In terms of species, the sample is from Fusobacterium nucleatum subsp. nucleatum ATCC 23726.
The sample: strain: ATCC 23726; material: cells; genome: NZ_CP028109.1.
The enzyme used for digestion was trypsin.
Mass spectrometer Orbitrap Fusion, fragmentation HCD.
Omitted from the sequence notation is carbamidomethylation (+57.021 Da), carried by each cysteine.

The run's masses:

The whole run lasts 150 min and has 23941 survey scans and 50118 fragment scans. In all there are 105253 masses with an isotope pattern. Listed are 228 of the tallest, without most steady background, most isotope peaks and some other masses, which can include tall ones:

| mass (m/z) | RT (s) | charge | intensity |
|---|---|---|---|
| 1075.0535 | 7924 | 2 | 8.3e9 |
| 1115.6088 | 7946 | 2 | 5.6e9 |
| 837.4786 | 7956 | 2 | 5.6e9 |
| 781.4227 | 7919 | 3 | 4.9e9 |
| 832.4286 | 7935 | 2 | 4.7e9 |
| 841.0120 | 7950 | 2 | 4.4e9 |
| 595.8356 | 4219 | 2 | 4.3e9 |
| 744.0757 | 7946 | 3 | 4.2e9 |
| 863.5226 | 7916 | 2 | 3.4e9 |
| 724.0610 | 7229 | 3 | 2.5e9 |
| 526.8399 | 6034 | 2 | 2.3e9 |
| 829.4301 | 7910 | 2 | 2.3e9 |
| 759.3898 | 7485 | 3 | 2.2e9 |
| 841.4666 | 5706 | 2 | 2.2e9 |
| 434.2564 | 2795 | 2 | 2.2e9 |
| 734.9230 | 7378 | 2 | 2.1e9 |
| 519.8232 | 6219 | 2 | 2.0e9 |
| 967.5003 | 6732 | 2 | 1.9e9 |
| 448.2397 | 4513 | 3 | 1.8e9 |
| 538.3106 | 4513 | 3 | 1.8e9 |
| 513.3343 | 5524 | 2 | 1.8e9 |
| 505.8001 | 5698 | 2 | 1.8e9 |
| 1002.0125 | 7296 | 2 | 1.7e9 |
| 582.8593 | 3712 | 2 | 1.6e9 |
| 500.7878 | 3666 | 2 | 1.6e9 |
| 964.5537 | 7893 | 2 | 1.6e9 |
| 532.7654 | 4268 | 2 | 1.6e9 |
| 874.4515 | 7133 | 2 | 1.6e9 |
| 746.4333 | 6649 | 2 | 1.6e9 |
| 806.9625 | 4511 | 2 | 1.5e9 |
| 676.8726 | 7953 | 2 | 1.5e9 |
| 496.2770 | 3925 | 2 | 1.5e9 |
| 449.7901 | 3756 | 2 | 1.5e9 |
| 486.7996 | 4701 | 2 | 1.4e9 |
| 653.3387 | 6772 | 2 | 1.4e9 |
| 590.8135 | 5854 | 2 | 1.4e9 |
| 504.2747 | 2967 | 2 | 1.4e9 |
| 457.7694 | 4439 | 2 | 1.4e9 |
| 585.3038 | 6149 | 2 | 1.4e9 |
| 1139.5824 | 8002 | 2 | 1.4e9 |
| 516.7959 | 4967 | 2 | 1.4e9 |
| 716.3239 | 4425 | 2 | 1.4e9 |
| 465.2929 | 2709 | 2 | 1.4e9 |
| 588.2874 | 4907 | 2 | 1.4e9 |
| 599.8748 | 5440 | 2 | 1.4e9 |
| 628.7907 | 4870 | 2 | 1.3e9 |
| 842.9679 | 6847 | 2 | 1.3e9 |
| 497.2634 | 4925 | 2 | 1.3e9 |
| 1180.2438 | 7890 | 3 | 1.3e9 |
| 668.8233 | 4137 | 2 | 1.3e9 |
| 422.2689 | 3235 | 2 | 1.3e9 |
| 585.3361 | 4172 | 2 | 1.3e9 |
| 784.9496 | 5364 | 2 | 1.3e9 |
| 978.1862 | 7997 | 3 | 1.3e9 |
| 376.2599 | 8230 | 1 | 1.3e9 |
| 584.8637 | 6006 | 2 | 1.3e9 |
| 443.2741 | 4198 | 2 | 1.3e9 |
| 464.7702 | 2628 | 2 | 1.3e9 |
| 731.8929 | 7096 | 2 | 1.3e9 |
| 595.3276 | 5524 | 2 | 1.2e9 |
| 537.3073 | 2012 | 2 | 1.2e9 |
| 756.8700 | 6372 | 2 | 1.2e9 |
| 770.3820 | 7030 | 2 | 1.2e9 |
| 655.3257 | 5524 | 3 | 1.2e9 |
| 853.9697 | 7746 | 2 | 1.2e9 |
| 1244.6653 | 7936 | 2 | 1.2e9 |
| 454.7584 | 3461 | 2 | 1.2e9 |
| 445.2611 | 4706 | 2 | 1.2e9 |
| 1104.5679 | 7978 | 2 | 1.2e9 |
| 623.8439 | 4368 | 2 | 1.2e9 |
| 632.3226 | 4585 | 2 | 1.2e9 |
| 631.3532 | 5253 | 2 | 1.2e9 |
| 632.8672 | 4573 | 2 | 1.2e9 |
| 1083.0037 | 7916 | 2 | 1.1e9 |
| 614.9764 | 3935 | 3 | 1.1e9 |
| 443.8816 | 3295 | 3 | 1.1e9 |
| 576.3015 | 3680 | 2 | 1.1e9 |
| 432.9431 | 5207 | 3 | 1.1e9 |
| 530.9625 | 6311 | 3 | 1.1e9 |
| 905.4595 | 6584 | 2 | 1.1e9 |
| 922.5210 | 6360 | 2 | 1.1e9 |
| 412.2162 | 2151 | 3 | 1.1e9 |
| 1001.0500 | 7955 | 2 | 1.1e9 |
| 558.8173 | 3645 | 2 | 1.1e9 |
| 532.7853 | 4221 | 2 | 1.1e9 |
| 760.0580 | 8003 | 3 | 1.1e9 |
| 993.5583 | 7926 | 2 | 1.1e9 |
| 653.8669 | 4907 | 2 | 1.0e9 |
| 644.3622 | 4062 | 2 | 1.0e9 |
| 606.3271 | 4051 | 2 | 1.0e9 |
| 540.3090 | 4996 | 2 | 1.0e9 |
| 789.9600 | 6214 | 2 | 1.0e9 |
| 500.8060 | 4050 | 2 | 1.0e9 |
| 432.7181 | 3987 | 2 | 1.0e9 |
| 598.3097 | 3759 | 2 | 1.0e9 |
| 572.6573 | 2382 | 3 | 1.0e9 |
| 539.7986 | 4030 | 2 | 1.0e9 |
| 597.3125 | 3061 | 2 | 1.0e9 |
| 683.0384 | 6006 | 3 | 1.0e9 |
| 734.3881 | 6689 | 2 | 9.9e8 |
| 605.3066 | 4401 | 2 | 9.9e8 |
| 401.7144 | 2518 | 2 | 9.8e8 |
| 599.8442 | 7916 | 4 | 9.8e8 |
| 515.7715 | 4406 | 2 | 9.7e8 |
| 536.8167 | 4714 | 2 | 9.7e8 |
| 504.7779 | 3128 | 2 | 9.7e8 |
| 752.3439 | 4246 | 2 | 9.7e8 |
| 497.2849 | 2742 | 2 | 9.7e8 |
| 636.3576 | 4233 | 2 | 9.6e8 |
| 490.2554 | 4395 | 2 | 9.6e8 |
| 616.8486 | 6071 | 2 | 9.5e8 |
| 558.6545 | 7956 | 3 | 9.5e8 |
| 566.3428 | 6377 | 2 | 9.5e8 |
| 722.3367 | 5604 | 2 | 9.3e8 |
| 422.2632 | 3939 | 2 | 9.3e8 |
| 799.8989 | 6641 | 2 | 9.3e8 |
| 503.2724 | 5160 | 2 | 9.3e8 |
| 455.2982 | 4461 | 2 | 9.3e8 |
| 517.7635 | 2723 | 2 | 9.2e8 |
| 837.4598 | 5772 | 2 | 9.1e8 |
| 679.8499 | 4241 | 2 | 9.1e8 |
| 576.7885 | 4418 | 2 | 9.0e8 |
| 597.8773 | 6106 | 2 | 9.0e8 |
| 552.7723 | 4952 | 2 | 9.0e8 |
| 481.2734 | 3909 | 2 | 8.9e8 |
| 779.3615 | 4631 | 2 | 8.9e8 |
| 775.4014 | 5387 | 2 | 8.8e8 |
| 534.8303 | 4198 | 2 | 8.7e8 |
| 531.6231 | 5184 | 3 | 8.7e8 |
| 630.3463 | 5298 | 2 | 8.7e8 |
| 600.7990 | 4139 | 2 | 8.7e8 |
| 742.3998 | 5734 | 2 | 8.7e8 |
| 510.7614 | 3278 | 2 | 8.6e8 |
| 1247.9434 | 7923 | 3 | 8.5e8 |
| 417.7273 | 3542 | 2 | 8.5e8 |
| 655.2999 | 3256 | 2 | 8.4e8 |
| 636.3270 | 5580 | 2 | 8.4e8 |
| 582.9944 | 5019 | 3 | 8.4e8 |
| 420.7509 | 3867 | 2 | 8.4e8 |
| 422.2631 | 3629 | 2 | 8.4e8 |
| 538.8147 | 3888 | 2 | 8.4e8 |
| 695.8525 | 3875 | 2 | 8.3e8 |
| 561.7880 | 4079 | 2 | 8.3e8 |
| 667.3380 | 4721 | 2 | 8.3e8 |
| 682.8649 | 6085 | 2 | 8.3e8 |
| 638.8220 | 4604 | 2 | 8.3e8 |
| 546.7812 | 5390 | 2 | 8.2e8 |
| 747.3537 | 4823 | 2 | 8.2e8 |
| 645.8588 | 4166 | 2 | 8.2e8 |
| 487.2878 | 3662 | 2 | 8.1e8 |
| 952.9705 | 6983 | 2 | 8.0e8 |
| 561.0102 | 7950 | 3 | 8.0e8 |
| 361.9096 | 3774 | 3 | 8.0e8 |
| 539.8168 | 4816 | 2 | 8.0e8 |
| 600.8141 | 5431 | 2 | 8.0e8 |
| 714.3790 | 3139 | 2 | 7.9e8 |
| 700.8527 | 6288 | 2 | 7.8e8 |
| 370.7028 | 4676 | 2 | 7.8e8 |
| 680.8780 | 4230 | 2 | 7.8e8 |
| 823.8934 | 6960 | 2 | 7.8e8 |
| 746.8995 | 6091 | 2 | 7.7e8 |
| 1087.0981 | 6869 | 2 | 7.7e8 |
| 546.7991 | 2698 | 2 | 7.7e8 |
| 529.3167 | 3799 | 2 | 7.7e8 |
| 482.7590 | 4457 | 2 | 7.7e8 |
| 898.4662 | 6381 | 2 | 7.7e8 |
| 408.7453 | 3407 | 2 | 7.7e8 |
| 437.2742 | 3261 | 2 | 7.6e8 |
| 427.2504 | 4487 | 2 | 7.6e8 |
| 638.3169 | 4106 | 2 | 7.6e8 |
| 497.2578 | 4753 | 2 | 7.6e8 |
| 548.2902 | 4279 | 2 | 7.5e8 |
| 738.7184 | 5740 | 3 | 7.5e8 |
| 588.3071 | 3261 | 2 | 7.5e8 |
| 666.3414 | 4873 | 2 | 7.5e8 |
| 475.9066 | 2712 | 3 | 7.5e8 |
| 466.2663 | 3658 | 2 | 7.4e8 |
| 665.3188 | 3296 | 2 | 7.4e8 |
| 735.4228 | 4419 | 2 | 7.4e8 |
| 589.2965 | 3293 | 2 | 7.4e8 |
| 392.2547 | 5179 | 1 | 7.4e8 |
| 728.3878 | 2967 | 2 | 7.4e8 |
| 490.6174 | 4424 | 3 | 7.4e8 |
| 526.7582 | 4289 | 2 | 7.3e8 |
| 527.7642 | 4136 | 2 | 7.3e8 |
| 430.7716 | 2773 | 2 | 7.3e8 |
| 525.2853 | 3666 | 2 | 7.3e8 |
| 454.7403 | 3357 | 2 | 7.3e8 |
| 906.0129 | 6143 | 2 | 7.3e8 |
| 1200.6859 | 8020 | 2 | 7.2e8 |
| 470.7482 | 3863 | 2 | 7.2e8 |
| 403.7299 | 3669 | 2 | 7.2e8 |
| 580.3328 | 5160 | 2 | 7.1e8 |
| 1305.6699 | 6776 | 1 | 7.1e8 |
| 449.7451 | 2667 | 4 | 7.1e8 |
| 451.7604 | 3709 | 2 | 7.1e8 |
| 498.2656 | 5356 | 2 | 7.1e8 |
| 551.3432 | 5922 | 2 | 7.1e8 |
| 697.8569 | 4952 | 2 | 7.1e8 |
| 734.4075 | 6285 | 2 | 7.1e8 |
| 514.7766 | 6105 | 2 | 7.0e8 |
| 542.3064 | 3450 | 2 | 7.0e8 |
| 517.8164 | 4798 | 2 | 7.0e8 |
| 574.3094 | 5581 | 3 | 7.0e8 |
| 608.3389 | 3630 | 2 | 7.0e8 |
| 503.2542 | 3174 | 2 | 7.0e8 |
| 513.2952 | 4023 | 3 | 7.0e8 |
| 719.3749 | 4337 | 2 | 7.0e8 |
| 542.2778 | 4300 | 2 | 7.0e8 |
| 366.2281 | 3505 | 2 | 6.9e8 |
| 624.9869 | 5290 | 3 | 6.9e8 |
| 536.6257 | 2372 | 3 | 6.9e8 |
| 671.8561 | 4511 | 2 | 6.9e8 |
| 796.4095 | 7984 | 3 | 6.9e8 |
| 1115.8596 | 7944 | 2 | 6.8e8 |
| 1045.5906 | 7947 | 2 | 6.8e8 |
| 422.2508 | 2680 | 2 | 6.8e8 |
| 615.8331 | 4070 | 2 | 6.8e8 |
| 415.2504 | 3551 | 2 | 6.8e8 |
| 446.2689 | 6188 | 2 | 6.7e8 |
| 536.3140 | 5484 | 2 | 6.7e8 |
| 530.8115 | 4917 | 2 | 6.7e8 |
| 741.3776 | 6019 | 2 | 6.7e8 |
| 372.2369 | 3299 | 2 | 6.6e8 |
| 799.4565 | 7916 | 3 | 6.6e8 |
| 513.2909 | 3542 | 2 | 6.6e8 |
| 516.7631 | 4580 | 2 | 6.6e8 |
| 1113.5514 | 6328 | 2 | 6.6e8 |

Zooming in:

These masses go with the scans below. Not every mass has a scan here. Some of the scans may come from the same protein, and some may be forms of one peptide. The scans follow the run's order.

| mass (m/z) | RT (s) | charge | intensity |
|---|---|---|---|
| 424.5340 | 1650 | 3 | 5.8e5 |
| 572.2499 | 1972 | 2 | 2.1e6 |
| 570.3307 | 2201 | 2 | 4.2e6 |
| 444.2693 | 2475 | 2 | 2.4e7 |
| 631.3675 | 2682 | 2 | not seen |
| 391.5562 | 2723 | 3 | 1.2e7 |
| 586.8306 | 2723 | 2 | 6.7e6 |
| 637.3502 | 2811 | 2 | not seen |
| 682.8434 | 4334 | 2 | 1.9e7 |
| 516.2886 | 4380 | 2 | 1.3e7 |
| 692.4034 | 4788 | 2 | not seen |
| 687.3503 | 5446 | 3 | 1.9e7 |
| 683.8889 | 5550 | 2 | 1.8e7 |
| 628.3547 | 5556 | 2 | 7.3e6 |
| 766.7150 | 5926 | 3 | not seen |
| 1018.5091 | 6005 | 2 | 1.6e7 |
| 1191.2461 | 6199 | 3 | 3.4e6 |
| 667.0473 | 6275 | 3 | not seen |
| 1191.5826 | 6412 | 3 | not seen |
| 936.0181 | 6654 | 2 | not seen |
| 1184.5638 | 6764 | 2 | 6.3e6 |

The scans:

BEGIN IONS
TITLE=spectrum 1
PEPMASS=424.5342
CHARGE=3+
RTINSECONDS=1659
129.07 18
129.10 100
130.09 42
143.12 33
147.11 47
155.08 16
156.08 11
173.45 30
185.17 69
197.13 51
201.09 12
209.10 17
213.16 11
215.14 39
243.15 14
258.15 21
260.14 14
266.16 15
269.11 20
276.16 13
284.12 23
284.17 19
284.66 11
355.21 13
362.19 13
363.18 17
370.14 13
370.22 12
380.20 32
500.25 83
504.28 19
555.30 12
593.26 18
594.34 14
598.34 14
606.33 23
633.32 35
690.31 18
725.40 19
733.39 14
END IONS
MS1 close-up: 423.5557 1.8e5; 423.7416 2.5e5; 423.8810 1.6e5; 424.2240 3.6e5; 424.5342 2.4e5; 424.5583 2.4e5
Candidate peptides: {"KNHMAPGEMEK": "99%"}
Fragment ions: [(129.10, "y1-H2O"), (130.09, "y1-NH3"), (147.11, "y1"), (258.15, "y2-H2O"), (276.16, "y2"), (284.12, "PGE internal"), (362.19, "b3-H2O"), (363.18, "b3-NH3"), (380.20, "b3"), (593.26, "y5"), (690.31, "y6")]

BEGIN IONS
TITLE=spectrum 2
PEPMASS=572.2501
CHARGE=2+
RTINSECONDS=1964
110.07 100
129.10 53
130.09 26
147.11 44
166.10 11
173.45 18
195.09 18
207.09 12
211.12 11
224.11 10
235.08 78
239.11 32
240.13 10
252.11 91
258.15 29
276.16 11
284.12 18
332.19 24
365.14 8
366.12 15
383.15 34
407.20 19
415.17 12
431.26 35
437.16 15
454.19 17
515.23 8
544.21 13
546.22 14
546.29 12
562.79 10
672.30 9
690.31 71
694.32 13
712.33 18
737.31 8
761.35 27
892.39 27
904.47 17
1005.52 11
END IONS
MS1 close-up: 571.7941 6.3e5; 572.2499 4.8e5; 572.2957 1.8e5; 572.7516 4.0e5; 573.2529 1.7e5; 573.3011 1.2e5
Against scan 1, this peptide measures about 128.10 Da lighter. Recurring here: scan 1's y1, y2 and y6. Moved by the same mass: scan 1's b3 to 252.11 (b2 here).
Candidate peptides: {"NHMAPGEMEK": "99%"}
Fragment ions: [(110.07, "Imm-H"), (129.10, "y1-H2O"), (130.09, "y1-NH3"), (147.11, "y1"), (224.11, "a2"), (235.08, "b2-NH3"), (252.11, "b2"), (258.15, "y2-H2O"), (276.16, "y2"), (284.12, "PGE internal"), (365.14, "b3-H2O"), (366.12, "b3-NH3"), (383.15, "b3"), (407.20, "y3"), (415.17, "PGEM internal"), (437.16, "b4-NH3"), (454.19, "b4"), (515.23, "y9++"), (544.21, "PGEME internal"), (672.30, "y6-H2O"), (690.31, "y6"), (737.31, "b7"), (761.35, "y7"), (892.39, "y8")]
Probable second peptide in the scan: HTSGTIDVGQK [z=2] - b2 239.11, y3 332.19, y4 431.26, y5 546.29, b7 712.33, y9 904.47, y10 1005.52

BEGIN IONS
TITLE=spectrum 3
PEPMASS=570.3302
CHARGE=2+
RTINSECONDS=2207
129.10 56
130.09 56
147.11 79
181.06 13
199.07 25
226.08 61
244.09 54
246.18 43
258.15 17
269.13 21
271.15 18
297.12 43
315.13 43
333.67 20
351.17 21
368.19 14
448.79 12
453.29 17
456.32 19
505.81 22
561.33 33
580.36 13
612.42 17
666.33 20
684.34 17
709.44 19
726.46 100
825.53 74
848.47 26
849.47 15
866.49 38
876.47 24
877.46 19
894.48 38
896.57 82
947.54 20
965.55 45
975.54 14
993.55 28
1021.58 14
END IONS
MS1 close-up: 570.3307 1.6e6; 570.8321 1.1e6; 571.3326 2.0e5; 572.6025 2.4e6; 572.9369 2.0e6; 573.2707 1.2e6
Candidate peptides: {"ENAVNRPIVK": "99%"}
Fragment ions: [(129.10, "y1-H2O"), (130.09, "y1-NH3"), (147.11, "y1"), (226.08, "b2-H2O"), (244.09, "b2"), (246.18, "y2"), (271.15, "NR internal"), (297.12, "b3-H2O"), (315.13, "b3"), (333.67, "b6-H2O++"), (448.79, "y8++"), (456.32, "y4"), (505.81, "y9++"), (561.33, "prec-H2O++"), (612.42, "y5"), (666.33, "b6-H2O"), (684.34, "b6"), (709.44, "y6-NH3"), (726.46, "y6"), (825.53, "y7"), (866.49, "a8"), (876.47, "b8-H2O"), (877.46, "b8-NH3"), (894.48, "b8"), (896.57, "y8"), (965.55, "a9"), (975.54, "b9-H2O"), (993.55, "b9")]

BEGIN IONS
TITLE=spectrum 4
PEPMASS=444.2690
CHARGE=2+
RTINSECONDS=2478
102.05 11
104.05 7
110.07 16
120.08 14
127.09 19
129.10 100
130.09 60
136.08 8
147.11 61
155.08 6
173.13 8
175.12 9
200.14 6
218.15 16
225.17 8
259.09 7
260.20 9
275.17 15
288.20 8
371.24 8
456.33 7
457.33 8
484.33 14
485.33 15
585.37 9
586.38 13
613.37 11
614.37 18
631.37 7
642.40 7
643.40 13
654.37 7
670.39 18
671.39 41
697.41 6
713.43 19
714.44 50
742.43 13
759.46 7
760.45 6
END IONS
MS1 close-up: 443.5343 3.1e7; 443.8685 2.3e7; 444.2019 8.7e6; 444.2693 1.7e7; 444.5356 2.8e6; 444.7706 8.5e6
Candidate peptides: {"RLTLEGAK": "99%"}
Fragment ions: [(102.05, "Imm-E"), (129.10, "y1-H2O"), (130.09, "y1-NH3"), (147.11, "y1"), (200.14, "y2-H2O"), (218.15, "y2"), (275.17, "y3"), (371.24, "b3"), (456.33, "a4"), (484.33, "b4"), (585.37, "a5"), (613.37, "b5"), (642.40, "a6"), (670.39, "b6")]

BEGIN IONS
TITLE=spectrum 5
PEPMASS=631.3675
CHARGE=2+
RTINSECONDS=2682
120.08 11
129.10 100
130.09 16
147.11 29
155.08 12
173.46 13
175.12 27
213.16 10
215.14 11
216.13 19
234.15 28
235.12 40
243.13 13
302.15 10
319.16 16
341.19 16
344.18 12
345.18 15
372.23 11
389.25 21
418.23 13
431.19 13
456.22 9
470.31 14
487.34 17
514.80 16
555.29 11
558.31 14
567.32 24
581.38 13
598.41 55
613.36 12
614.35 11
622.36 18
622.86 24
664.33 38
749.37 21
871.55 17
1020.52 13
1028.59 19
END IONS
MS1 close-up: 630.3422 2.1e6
Candidate peptides: {"RVTLKPGFESK": "90%"}
Fragment ions: [(120.08, "Imm-F"), (129.10, "y1-H2O"), (130.09, "y1-NH3"), (147.11, "y1"), (155.08, "PG internal"), (215.14, "TL internal"), (216.13, "y2-H2O"), (234.15, "y2"), (302.15, "PGF internal"), (345.18, "y3-H2O"), (431.19, "PGFE internal"), (470.31, "b4"), (514.80, "b9++"), (558.31, "b10++"), (581.38, "b5-NH3"), (598.41, "b5"), (622.36, "prec-H2O++"), (622.86, "prec-NH3++"), (664.33, "y6"), (1028.59, "b9")]

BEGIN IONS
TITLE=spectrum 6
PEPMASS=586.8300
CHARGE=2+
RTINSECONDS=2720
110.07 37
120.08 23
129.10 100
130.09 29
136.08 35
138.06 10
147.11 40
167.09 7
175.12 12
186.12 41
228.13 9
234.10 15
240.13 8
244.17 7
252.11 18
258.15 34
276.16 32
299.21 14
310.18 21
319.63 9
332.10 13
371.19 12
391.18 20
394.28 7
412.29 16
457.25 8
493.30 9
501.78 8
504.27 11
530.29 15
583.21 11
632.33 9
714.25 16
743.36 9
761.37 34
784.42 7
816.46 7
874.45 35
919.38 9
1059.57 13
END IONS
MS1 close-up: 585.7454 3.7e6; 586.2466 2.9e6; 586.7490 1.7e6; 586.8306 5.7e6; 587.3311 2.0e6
Candidate peptides: {"IGKIEQIDEK": "99%"}
Fragment ions: [(129.10, "y1-H2O"), (130.09, "y1-NH3"), (147.11, "y1"), (186.12, "GK internal"), (258.15, "y2-H2O"), (276.16, "y2"), (299.21, "b3"), (371.19, "IEQ internal"), (391.18, "y3"), (394.28, "b4-H2O"), (412.29, "b4"), (501.78, "y8++"), (504.27, "y4"), (530.29, "y9++"), (632.33, "y5"), (743.36, "y6-H2O"), (761.37, "y6"), (874.45, "y7"), (1059.57, "y9")]
Probable second peptide in the scan: GGHCGNMFYK [z=2] - b3 252.11, y2 310.18, y3 457.25, b6 583.21, b7 714.25, y7 919.38

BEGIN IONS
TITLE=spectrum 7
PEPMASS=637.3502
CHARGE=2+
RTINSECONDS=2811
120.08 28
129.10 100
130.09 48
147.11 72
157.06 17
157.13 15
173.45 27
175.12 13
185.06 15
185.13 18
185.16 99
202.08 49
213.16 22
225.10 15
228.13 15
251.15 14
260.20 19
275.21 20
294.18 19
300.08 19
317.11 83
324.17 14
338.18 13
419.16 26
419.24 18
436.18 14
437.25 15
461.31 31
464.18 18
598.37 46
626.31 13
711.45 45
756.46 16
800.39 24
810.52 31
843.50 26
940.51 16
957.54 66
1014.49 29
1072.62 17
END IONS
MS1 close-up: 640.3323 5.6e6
Candidate peptides: {"SNDFVIHSVKK": "99%"}
Fragment ions: [(120.08, "Imm-F"), (129.10, "y1-H2O"), (130.09, "y1-NH3"), (147.11, "y1"), (185.06, "b2-NH3"), (185.16, "VI-CO internal"), (202.08, "b2"), (213.16, "VI internal"), (225.10, "HS internal"), (251.15, "IH internal"), (275.21, "y2"), (300.08, "b3-NH3"), (317.11, "b3"), (324.17, "HSV internal"), (338.18, "IHS internal"), (436.18, "a4"), (437.25, "VIHS internal"), (461.31, "y4"), (464.18, "b4"), (598.37, "y5"), (711.45, "y6"), (810.52, "y7"), (1072.62, "y9")]

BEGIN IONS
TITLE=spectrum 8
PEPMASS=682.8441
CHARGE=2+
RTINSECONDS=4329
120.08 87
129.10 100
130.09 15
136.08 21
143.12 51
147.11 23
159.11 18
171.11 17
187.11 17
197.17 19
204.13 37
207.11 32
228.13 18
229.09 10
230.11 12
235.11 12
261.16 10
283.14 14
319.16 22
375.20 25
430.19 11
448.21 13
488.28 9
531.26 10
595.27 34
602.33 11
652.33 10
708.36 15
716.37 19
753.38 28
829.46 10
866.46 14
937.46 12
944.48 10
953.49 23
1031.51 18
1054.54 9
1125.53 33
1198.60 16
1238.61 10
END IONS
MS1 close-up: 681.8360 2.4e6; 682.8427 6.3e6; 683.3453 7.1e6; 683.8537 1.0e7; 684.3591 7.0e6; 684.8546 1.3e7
Candidate peptides: {"VSFSDINNLNNK": "99%"}
Fragment ions: [(120.08, "Imm-F"), (129.10, "y1-H2O"), (130.09, "y1-NH3"), (147.11, "y1"), (159.11, "a2"), (187.11, "b2"), (261.16, "y2"), (375.20, "y3"), (430.19, "SDIN internal"), (488.28, "y4"), (602.33, "y5"), (716.37, "y6"), (829.46, "y7"), (944.48, "y8"), (1031.51, "y9")]

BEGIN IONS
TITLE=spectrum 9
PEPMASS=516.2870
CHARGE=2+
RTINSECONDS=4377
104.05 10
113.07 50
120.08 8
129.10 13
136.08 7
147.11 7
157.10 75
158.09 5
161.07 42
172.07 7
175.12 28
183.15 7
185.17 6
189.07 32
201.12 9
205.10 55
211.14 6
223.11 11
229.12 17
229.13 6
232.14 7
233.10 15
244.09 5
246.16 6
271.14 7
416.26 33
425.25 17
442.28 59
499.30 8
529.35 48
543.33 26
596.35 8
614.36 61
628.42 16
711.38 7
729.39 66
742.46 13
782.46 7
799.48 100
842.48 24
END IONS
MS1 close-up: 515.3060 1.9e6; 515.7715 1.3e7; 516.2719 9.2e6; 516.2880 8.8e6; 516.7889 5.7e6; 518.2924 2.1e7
Candidate peptides: {"TMGNVLGIAR": "99%"}
Fragment ions: [(104.05, "Imm-M"), (158.09, "y1-NH3"), (175.12, "y1"), (205.10, "a2"), (229.13, "y2-NH3"), (233.10, "b2"), (246.16, "y2"), (271.14, "GNV internal"), (416.26, "y4"), (529.35, "y5"), (628.42, "y6"), (742.46, "y7"), (782.46, "y8-NH3"), (799.48, "y8")]
Probable second peptide in the scan: GMLDATPLGR [z=2] - b2 189.07, y2 232.14, y4 442.28, y5 543.33, y6 614.36, y7 729.39, y8 842.48

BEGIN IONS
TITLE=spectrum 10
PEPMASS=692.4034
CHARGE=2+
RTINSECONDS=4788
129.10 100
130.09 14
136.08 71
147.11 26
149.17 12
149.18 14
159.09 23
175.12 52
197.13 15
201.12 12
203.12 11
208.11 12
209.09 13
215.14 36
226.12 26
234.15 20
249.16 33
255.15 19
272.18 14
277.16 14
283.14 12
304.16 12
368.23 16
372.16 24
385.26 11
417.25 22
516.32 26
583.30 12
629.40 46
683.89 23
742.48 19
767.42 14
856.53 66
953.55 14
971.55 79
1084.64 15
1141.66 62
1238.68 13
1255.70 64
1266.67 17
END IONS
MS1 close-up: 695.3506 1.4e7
Candidate peptides: {"KNGIDNILVIER": "99%"}
Fragment ions: [(175.12, "y1"), (226.12, "b2-NH3"), (283.14, "b3-NH3"), (304.16, "y2"), (417.25, "y3"), (516.32, "y4"), (629.40, "y5"), (683.89, "prec-NH3++"), (742.48, "y6"), (856.53, "y7"), (953.55, "y8-H2O"), (971.55, "y8"), (1084.64, "y9"), (1141.66, "y10"), (1238.68, "y11-NH3"), (1255.70, "y11")]

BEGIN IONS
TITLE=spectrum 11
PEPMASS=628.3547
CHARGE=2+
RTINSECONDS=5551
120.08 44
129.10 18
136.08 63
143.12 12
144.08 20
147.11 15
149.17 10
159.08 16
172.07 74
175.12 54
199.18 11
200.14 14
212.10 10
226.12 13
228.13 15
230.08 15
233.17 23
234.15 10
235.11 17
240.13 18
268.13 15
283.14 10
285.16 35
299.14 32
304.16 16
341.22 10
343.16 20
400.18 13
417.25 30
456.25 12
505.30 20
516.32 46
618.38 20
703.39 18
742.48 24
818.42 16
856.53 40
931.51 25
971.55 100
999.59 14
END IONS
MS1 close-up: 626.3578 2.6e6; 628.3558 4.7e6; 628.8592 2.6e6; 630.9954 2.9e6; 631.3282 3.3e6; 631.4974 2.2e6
Against scan 10, this peptide measures about 128.10 Da lighter. The peaks in common include that scan's y1, y2, y3, y4, y6, y7 and y8.
Candidate peptides: {"NGIDNILVIER": "99%"}
Fragment ions: [(144.08, "a2"), (172.07, "b2"), (175.12, "y1"), (200.14, "NI-CO internal"), (228.13, "NI internal"), (230.08, "DN internal"), (268.13, "b3-NH3"), (285.16, "b3"), (304.16, "y2"), (341.22, "NIL internal"), (343.16, "IDN internal"), (400.18, "b4"), (417.25, "y3"), (456.25, "IDNI internal"), (516.32, "y4"), (742.48, "y6"), (856.53, "y7"), (971.55, "y8")]

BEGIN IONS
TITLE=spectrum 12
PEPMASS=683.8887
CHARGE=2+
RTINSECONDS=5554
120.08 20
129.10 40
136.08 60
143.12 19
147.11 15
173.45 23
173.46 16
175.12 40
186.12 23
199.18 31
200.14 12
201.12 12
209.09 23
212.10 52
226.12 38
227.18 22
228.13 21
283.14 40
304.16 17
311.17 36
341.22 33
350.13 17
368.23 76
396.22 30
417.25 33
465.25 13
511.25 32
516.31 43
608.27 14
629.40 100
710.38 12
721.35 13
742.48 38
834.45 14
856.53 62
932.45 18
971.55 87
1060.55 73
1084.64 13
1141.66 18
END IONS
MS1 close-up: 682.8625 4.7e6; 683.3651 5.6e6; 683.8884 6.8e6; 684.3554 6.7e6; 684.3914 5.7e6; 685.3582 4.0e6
Candidate peptides: {"KN(-17.03)GIDNILVIER": "40%"}
Fragment ions: [(175.12, "y1"), (199.18, "IL-CO internal"), (200.14, "NI-CO internal"), (209.09, "b2-NH3"), (226.12, "b2"), (227.18, "IL internal"), (228.13, "NI internal"), (283.14, "b3"), (304.16, "y2"), (341.22, "NIL internal"), (368.23, "a4"), (396.22, "b4"), (417.25, "y3"), (511.25, "b5"), (516.31, "y4"), (608.27, "b6-NH3"), (629.40, "y5"), (721.35, "b7-NH3"), (742.48, "y6"), (856.53, "y7"), (971.55, "y8"), (1084.64, "y9"), (1141.66, "y10")]

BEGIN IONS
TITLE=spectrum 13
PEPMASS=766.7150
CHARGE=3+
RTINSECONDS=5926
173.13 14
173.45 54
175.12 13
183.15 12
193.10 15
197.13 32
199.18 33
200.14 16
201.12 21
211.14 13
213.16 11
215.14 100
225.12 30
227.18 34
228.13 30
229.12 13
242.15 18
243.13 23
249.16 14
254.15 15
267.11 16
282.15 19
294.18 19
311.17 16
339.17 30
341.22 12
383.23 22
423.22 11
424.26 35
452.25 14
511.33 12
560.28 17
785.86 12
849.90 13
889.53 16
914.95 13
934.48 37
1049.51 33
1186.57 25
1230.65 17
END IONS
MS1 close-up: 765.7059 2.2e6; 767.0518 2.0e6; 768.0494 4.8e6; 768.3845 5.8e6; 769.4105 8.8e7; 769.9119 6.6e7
Candidate peptides: {"ELGGILQQCIHN(+0.98)GFGLHEFK": "90%"}
Fragment ions: [(199.18, "IL-CO internal"), (215.14, "a2"), (225.12, "b2-H2O"), (227.18, "IL internal"), (228.13, "LGG internal"), (242.15, "LQ internal"), (243.13, "b2"), (267.11, "HE internal"), (282.15, "b3-H2O"), (294.18, "y2"), (339.17, "b4-H2O"), (341.22, "LGGI internal"), (423.22, "y3"), (452.25, "b5-H2O"), (560.28, "y4"), (785.86, "y13-NH3++"), (849.90, "y14-NH3++"), (914.95, "y15++"), (934.48, "y8"), (1049.51, "y9"), (1186.57, "y10")]

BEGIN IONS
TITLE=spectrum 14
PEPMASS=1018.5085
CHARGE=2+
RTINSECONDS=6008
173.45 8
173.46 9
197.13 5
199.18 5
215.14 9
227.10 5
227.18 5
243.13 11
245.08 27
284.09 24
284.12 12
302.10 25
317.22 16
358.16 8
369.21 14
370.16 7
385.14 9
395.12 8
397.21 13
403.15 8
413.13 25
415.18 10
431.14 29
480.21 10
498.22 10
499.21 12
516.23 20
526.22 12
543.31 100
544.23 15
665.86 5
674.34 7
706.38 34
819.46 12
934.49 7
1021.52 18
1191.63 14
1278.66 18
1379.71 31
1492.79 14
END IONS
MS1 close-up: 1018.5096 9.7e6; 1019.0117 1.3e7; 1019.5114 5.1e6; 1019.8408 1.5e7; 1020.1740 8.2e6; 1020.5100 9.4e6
Candidate peptides: {"EGDEIITSGISDIYPEGIK": "99%"}
Fragment ions: [(197.13, "IT-H2O internal"), (199.18, "II-CO internal"), (215.14, "IT internal"), (227.10, "PE internal"), (227.18, "II internal"), (243.13, "EI internal"), (245.08, "DE internal"), (284.09, "b3-H2O"), (284.12, "PEG internal"), (302.10, "b3"), (317.22, "y3"), (358.16, "DEI internal"), (397.21, "PEGI internal"), (403.15, "a4"), (413.13, "b4-H2O"), (415.18, "GDEI internal"), (431.14, "b4"), (516.23, "a5"), (526.22, "b5-H2O"), (543.31, "y5"), (544.23, "b5"), (706.38, "y6"), (819.46, "y7"), (934.49, "y8"), (1021.52, "y9"), (1191.63, "y11"), (1278.66, "y12"), (1379.71, "y13"), (1492.79, "y14")]

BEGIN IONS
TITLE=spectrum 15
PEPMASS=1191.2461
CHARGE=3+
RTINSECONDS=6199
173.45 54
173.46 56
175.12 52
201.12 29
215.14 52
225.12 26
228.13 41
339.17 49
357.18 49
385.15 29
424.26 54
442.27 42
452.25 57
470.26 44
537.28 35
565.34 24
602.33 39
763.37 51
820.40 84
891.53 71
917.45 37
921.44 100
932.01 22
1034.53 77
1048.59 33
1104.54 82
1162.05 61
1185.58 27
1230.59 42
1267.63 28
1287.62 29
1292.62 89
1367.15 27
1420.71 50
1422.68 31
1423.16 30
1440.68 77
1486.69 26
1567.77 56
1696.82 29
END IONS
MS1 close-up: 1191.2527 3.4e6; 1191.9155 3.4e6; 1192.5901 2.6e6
Candidate peptides: {"ELGGILQQCIHN(+0.98)GFGLHEFKEELTGPEYAQR": "98%"}
Fragment ions: [(175.12, "y1"), (215.14, "a2"), (225.12, "b2-H2O"), (228.13, "LGG internal"), (339.17, "b4-H2O"), (357.18, "b4"), (442.27, "a5"), (452.25, "b5-H2O"), (470.26, "b5"), (537.28, "y4"), (565.34, "b6-H2O"), (763.37, "y6"), (820.40, "y7"), (917.45, "y15++"), (921.44, "y8"), (1034.53, "y9"), (1104.54, "y19++"), (1162.05, "y20++"), (1185.58, "prec-NH3+++"), (1230.59, "y21++"), (1292.62, "y11"), (1367.15, "y23++"), (1420.71, "y12"), (1486.69, "y25-NH3++"), (1567.77, "y13"), (1696.82, "y14")]

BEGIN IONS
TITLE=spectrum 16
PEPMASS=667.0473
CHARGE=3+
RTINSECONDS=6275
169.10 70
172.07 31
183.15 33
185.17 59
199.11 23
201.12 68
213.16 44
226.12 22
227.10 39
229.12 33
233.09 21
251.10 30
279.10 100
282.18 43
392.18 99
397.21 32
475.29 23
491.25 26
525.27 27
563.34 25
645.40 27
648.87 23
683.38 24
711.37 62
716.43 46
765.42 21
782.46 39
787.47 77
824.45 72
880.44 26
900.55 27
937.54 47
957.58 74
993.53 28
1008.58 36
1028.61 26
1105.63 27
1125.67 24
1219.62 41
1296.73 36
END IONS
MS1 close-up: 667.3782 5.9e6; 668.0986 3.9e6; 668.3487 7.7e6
Candidate peptides: {"YDLVIVGGGPAGLAAAVEAKK": "99%"}
Fragment ions: [(169.10, "PA internal"), (172.07, "GGG internal"), (185.17, "LV-CO internal"), (213.16, "LV internal"), (226.12, "GPA internal"), (251.10, "a2"), (279.10, "b2"), (392.18, "b3"), (475.29, "y4"), (491.25, "b4"), (563.34, "y12++"), (645.40, "y6"), (648.87, "y15++"), (716.43, "y7"), (787.47, "y8"), (900.55, "y9"), (957.58, "y10"), (1028.61, "y11"), (1125.67, "y12"), (1296.73, "y15")]
Probable second peptide in the scan: DLPAILSVGASYK [z=2] - b2 229.12, b4 397.21, y5 525.27, y7 711.37, y8 824.45, b10 937.54, y10 1008.58, y11 1105.63

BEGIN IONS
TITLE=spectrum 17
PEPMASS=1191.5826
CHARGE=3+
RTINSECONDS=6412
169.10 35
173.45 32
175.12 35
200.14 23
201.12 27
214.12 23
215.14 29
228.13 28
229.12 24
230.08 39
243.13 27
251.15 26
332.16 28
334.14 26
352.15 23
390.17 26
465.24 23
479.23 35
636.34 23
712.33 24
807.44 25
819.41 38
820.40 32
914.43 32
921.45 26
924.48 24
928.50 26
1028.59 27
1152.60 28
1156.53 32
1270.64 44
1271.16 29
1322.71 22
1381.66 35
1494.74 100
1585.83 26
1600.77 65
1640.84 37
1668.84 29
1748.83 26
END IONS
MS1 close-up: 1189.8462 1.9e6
Candidate peptides: {"ELGGILQQCIHN(+0.98)GFGLHEFKEELTGPEYAQR selected as M+1": "35%"}
Fragment ions: [(175.12, "y1"), (215.14, "a2"), (243.13, "b2"), (820.40, "y7"), (921.45, "y8")]

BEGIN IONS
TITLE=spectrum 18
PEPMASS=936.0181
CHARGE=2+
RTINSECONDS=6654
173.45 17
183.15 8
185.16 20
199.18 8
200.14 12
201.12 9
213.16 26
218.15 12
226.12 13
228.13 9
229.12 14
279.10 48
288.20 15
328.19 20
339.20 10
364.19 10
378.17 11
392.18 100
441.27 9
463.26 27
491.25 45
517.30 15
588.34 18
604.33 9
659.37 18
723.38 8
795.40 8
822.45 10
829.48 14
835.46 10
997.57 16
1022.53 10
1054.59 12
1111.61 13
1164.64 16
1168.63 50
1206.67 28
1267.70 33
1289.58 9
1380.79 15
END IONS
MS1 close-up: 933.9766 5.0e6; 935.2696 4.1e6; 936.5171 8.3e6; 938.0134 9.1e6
Against scan 16, this peptide measures about 128.10 Da lighter. The peaks in common include that scan's b2, b3 and b4. Moved by the same mass: that scan's y6 to 517.30 (y5 here), y7 to 588.34 (y6 here), y8 to 659.37 (y7 here), y10 to 829.48 (y9 here), y12 to 997.57 (y11 here).
Candidate peptides: {"YDLVIVGGGPAGLAAAVEAK": "99%"}
Fragment ions: [(185.16, "LV-CO internal"), (200.14, "y2-H2O"), (201.12, "y2-NH3"), (213.16, "LV internal"), (218.15, "y2"), (226.12, "GPA internal"), (229.12, "DL internal"), (279.10, "b2"), (328.19, "DLV internal"), (339.20, "PAGL internal"), (364.19, "a3"), (392.18, "b3"), (441.27, "DLVI internal"), (463.26, "a4"), (491.25, "b4"), (517.30, "y5"), (588.34, "y6"), (604.33, "b5"), (659.37, "y7"), (829.48, "y9"), (997.57, "y11"), (1054.59, "y12"), (1111.61, "y13"), (1168.63, "y14"), (1267.70, "y15"), (1380.79, "y16")]

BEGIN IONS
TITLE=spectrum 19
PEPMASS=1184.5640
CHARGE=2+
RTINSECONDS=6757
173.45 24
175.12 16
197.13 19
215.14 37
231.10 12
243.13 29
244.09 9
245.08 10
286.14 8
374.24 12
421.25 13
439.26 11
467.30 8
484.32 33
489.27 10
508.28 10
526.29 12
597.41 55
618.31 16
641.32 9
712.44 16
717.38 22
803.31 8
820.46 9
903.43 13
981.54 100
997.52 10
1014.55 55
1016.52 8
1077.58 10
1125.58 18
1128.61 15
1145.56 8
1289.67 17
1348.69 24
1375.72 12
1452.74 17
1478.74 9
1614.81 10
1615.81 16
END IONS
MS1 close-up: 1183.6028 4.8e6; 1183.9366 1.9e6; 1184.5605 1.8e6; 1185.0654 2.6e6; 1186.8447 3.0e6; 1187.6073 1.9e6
Candidate peptides: {"GSDEEDGLLYFQPSIVEDNLK": "90%"}
Fragment ions: [(286.14, "DGL internal"), (374.24, "y3"), (489.27, "y4"), (526.29, "PSIVE internal"), (618.31, "y5"), (641.32, "PSIVED internal"), (717.38, "y6"), (803.31, "b8"), (997.52, "y9-NH3"), (1014.55, "y9"), (1125.58, "y10-NH3"), (1289.67, "y11"), (1452.74, "y12")]

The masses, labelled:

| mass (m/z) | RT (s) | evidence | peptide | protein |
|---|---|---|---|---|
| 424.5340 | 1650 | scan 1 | KNHMAPGEMEK | Pyridine nucleotide-disulfide oxidoreductase (D5RC45) |
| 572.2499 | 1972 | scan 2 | NHMAPGEMEK | Pyridine nucleotide-disulfide oxidoreductase (D5RC45) |
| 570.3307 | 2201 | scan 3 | ENAVNRPIVK | mreC |
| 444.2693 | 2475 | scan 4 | RLTLEGAK | Pyridine nucleotide-disulfide oxidoreductase (D5RC45) |
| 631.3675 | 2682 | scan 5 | RVTLKPGFESK | mreC |
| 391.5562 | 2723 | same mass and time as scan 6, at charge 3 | IGKIEQIDEK | mreC |
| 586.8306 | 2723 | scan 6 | IGKIEQIDEK | mreC |
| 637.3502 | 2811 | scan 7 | SNDFVIHSVKK | Pyridine nucleotide-disulfide oxidoreductase (D5RC45) |
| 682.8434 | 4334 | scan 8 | VSFSDINNLNNK | mreC |
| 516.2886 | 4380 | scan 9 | TMGNVLGIAR | mreC |
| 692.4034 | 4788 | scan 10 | KNGIDNILVIER | Pyridine nucleotide-disulfide oxidoreductase (D5RC45) |
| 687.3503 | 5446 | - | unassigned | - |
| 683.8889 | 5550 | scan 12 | KN(-17.03)GIDNILVIER (only a guess) | Pyridine nucleotide-disulfide oxidoreductase (D5RC45), if the peptide is right |
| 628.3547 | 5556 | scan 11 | NGIDNILVIER | Pyridine nucleotide-disulfide oxidoreductase (D5RC45) |
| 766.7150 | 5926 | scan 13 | ELGGILQQCIHN(+0.98)GFGLHEFK | Pyridine nucleotide-disulfide oxidoreductase (D5RC45) |
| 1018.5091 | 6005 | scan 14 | EGDEIITSGISDIYPEGIK | mreC |
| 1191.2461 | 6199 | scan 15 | ELGGILQQCIHN(+0.98)GFGLHEFKEELTGPEYAQR | Pyridine nucleotide-disulfide oxidoreductase (D5RC45) |
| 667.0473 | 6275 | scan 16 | YDLVIVGGGPAGLAAAVEAKK | Pyridine nucleotide-disulfide oxidoreductase (D5RC45) |
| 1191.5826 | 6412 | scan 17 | ELGGILQQCIHN(+0.98)GFGLHEFKEELTGPEYAQR selected as M+1 (only a guess) | Pyridine nucleotide-disulfide oxidoreductase (D5RC45), if the peptide is right |
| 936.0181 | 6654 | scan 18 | YDLVIVGGGPAGLAAAVEAK | Pyridine nucleotide-disulfide oxidoreductase (D5RC45) |
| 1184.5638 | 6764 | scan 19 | GSDEEDGLLYFQPSIVEDNLK | mreC |

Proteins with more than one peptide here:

- Scans 1, 2, 4, 7, 10, 11, 13, 15, 16 and 18: 10 peptides of Pyridine nucleotide-disulfide oxidoreductase (HMPREF0397_0780, D5RC45). These scans cover residues 5-36, 39-69, 173-180 and 376-396 of its 421 residues. Scans 12 and 17 may belong here too.
- Scans 3, 5, 6, 8, 9, 14 and 19: 7 peptides of Cell shape-determining protein MreC (mreC, D5RAW3). These scans cover residues 118-129, 180-239, 246-256 and 267-276 of its 287 residues.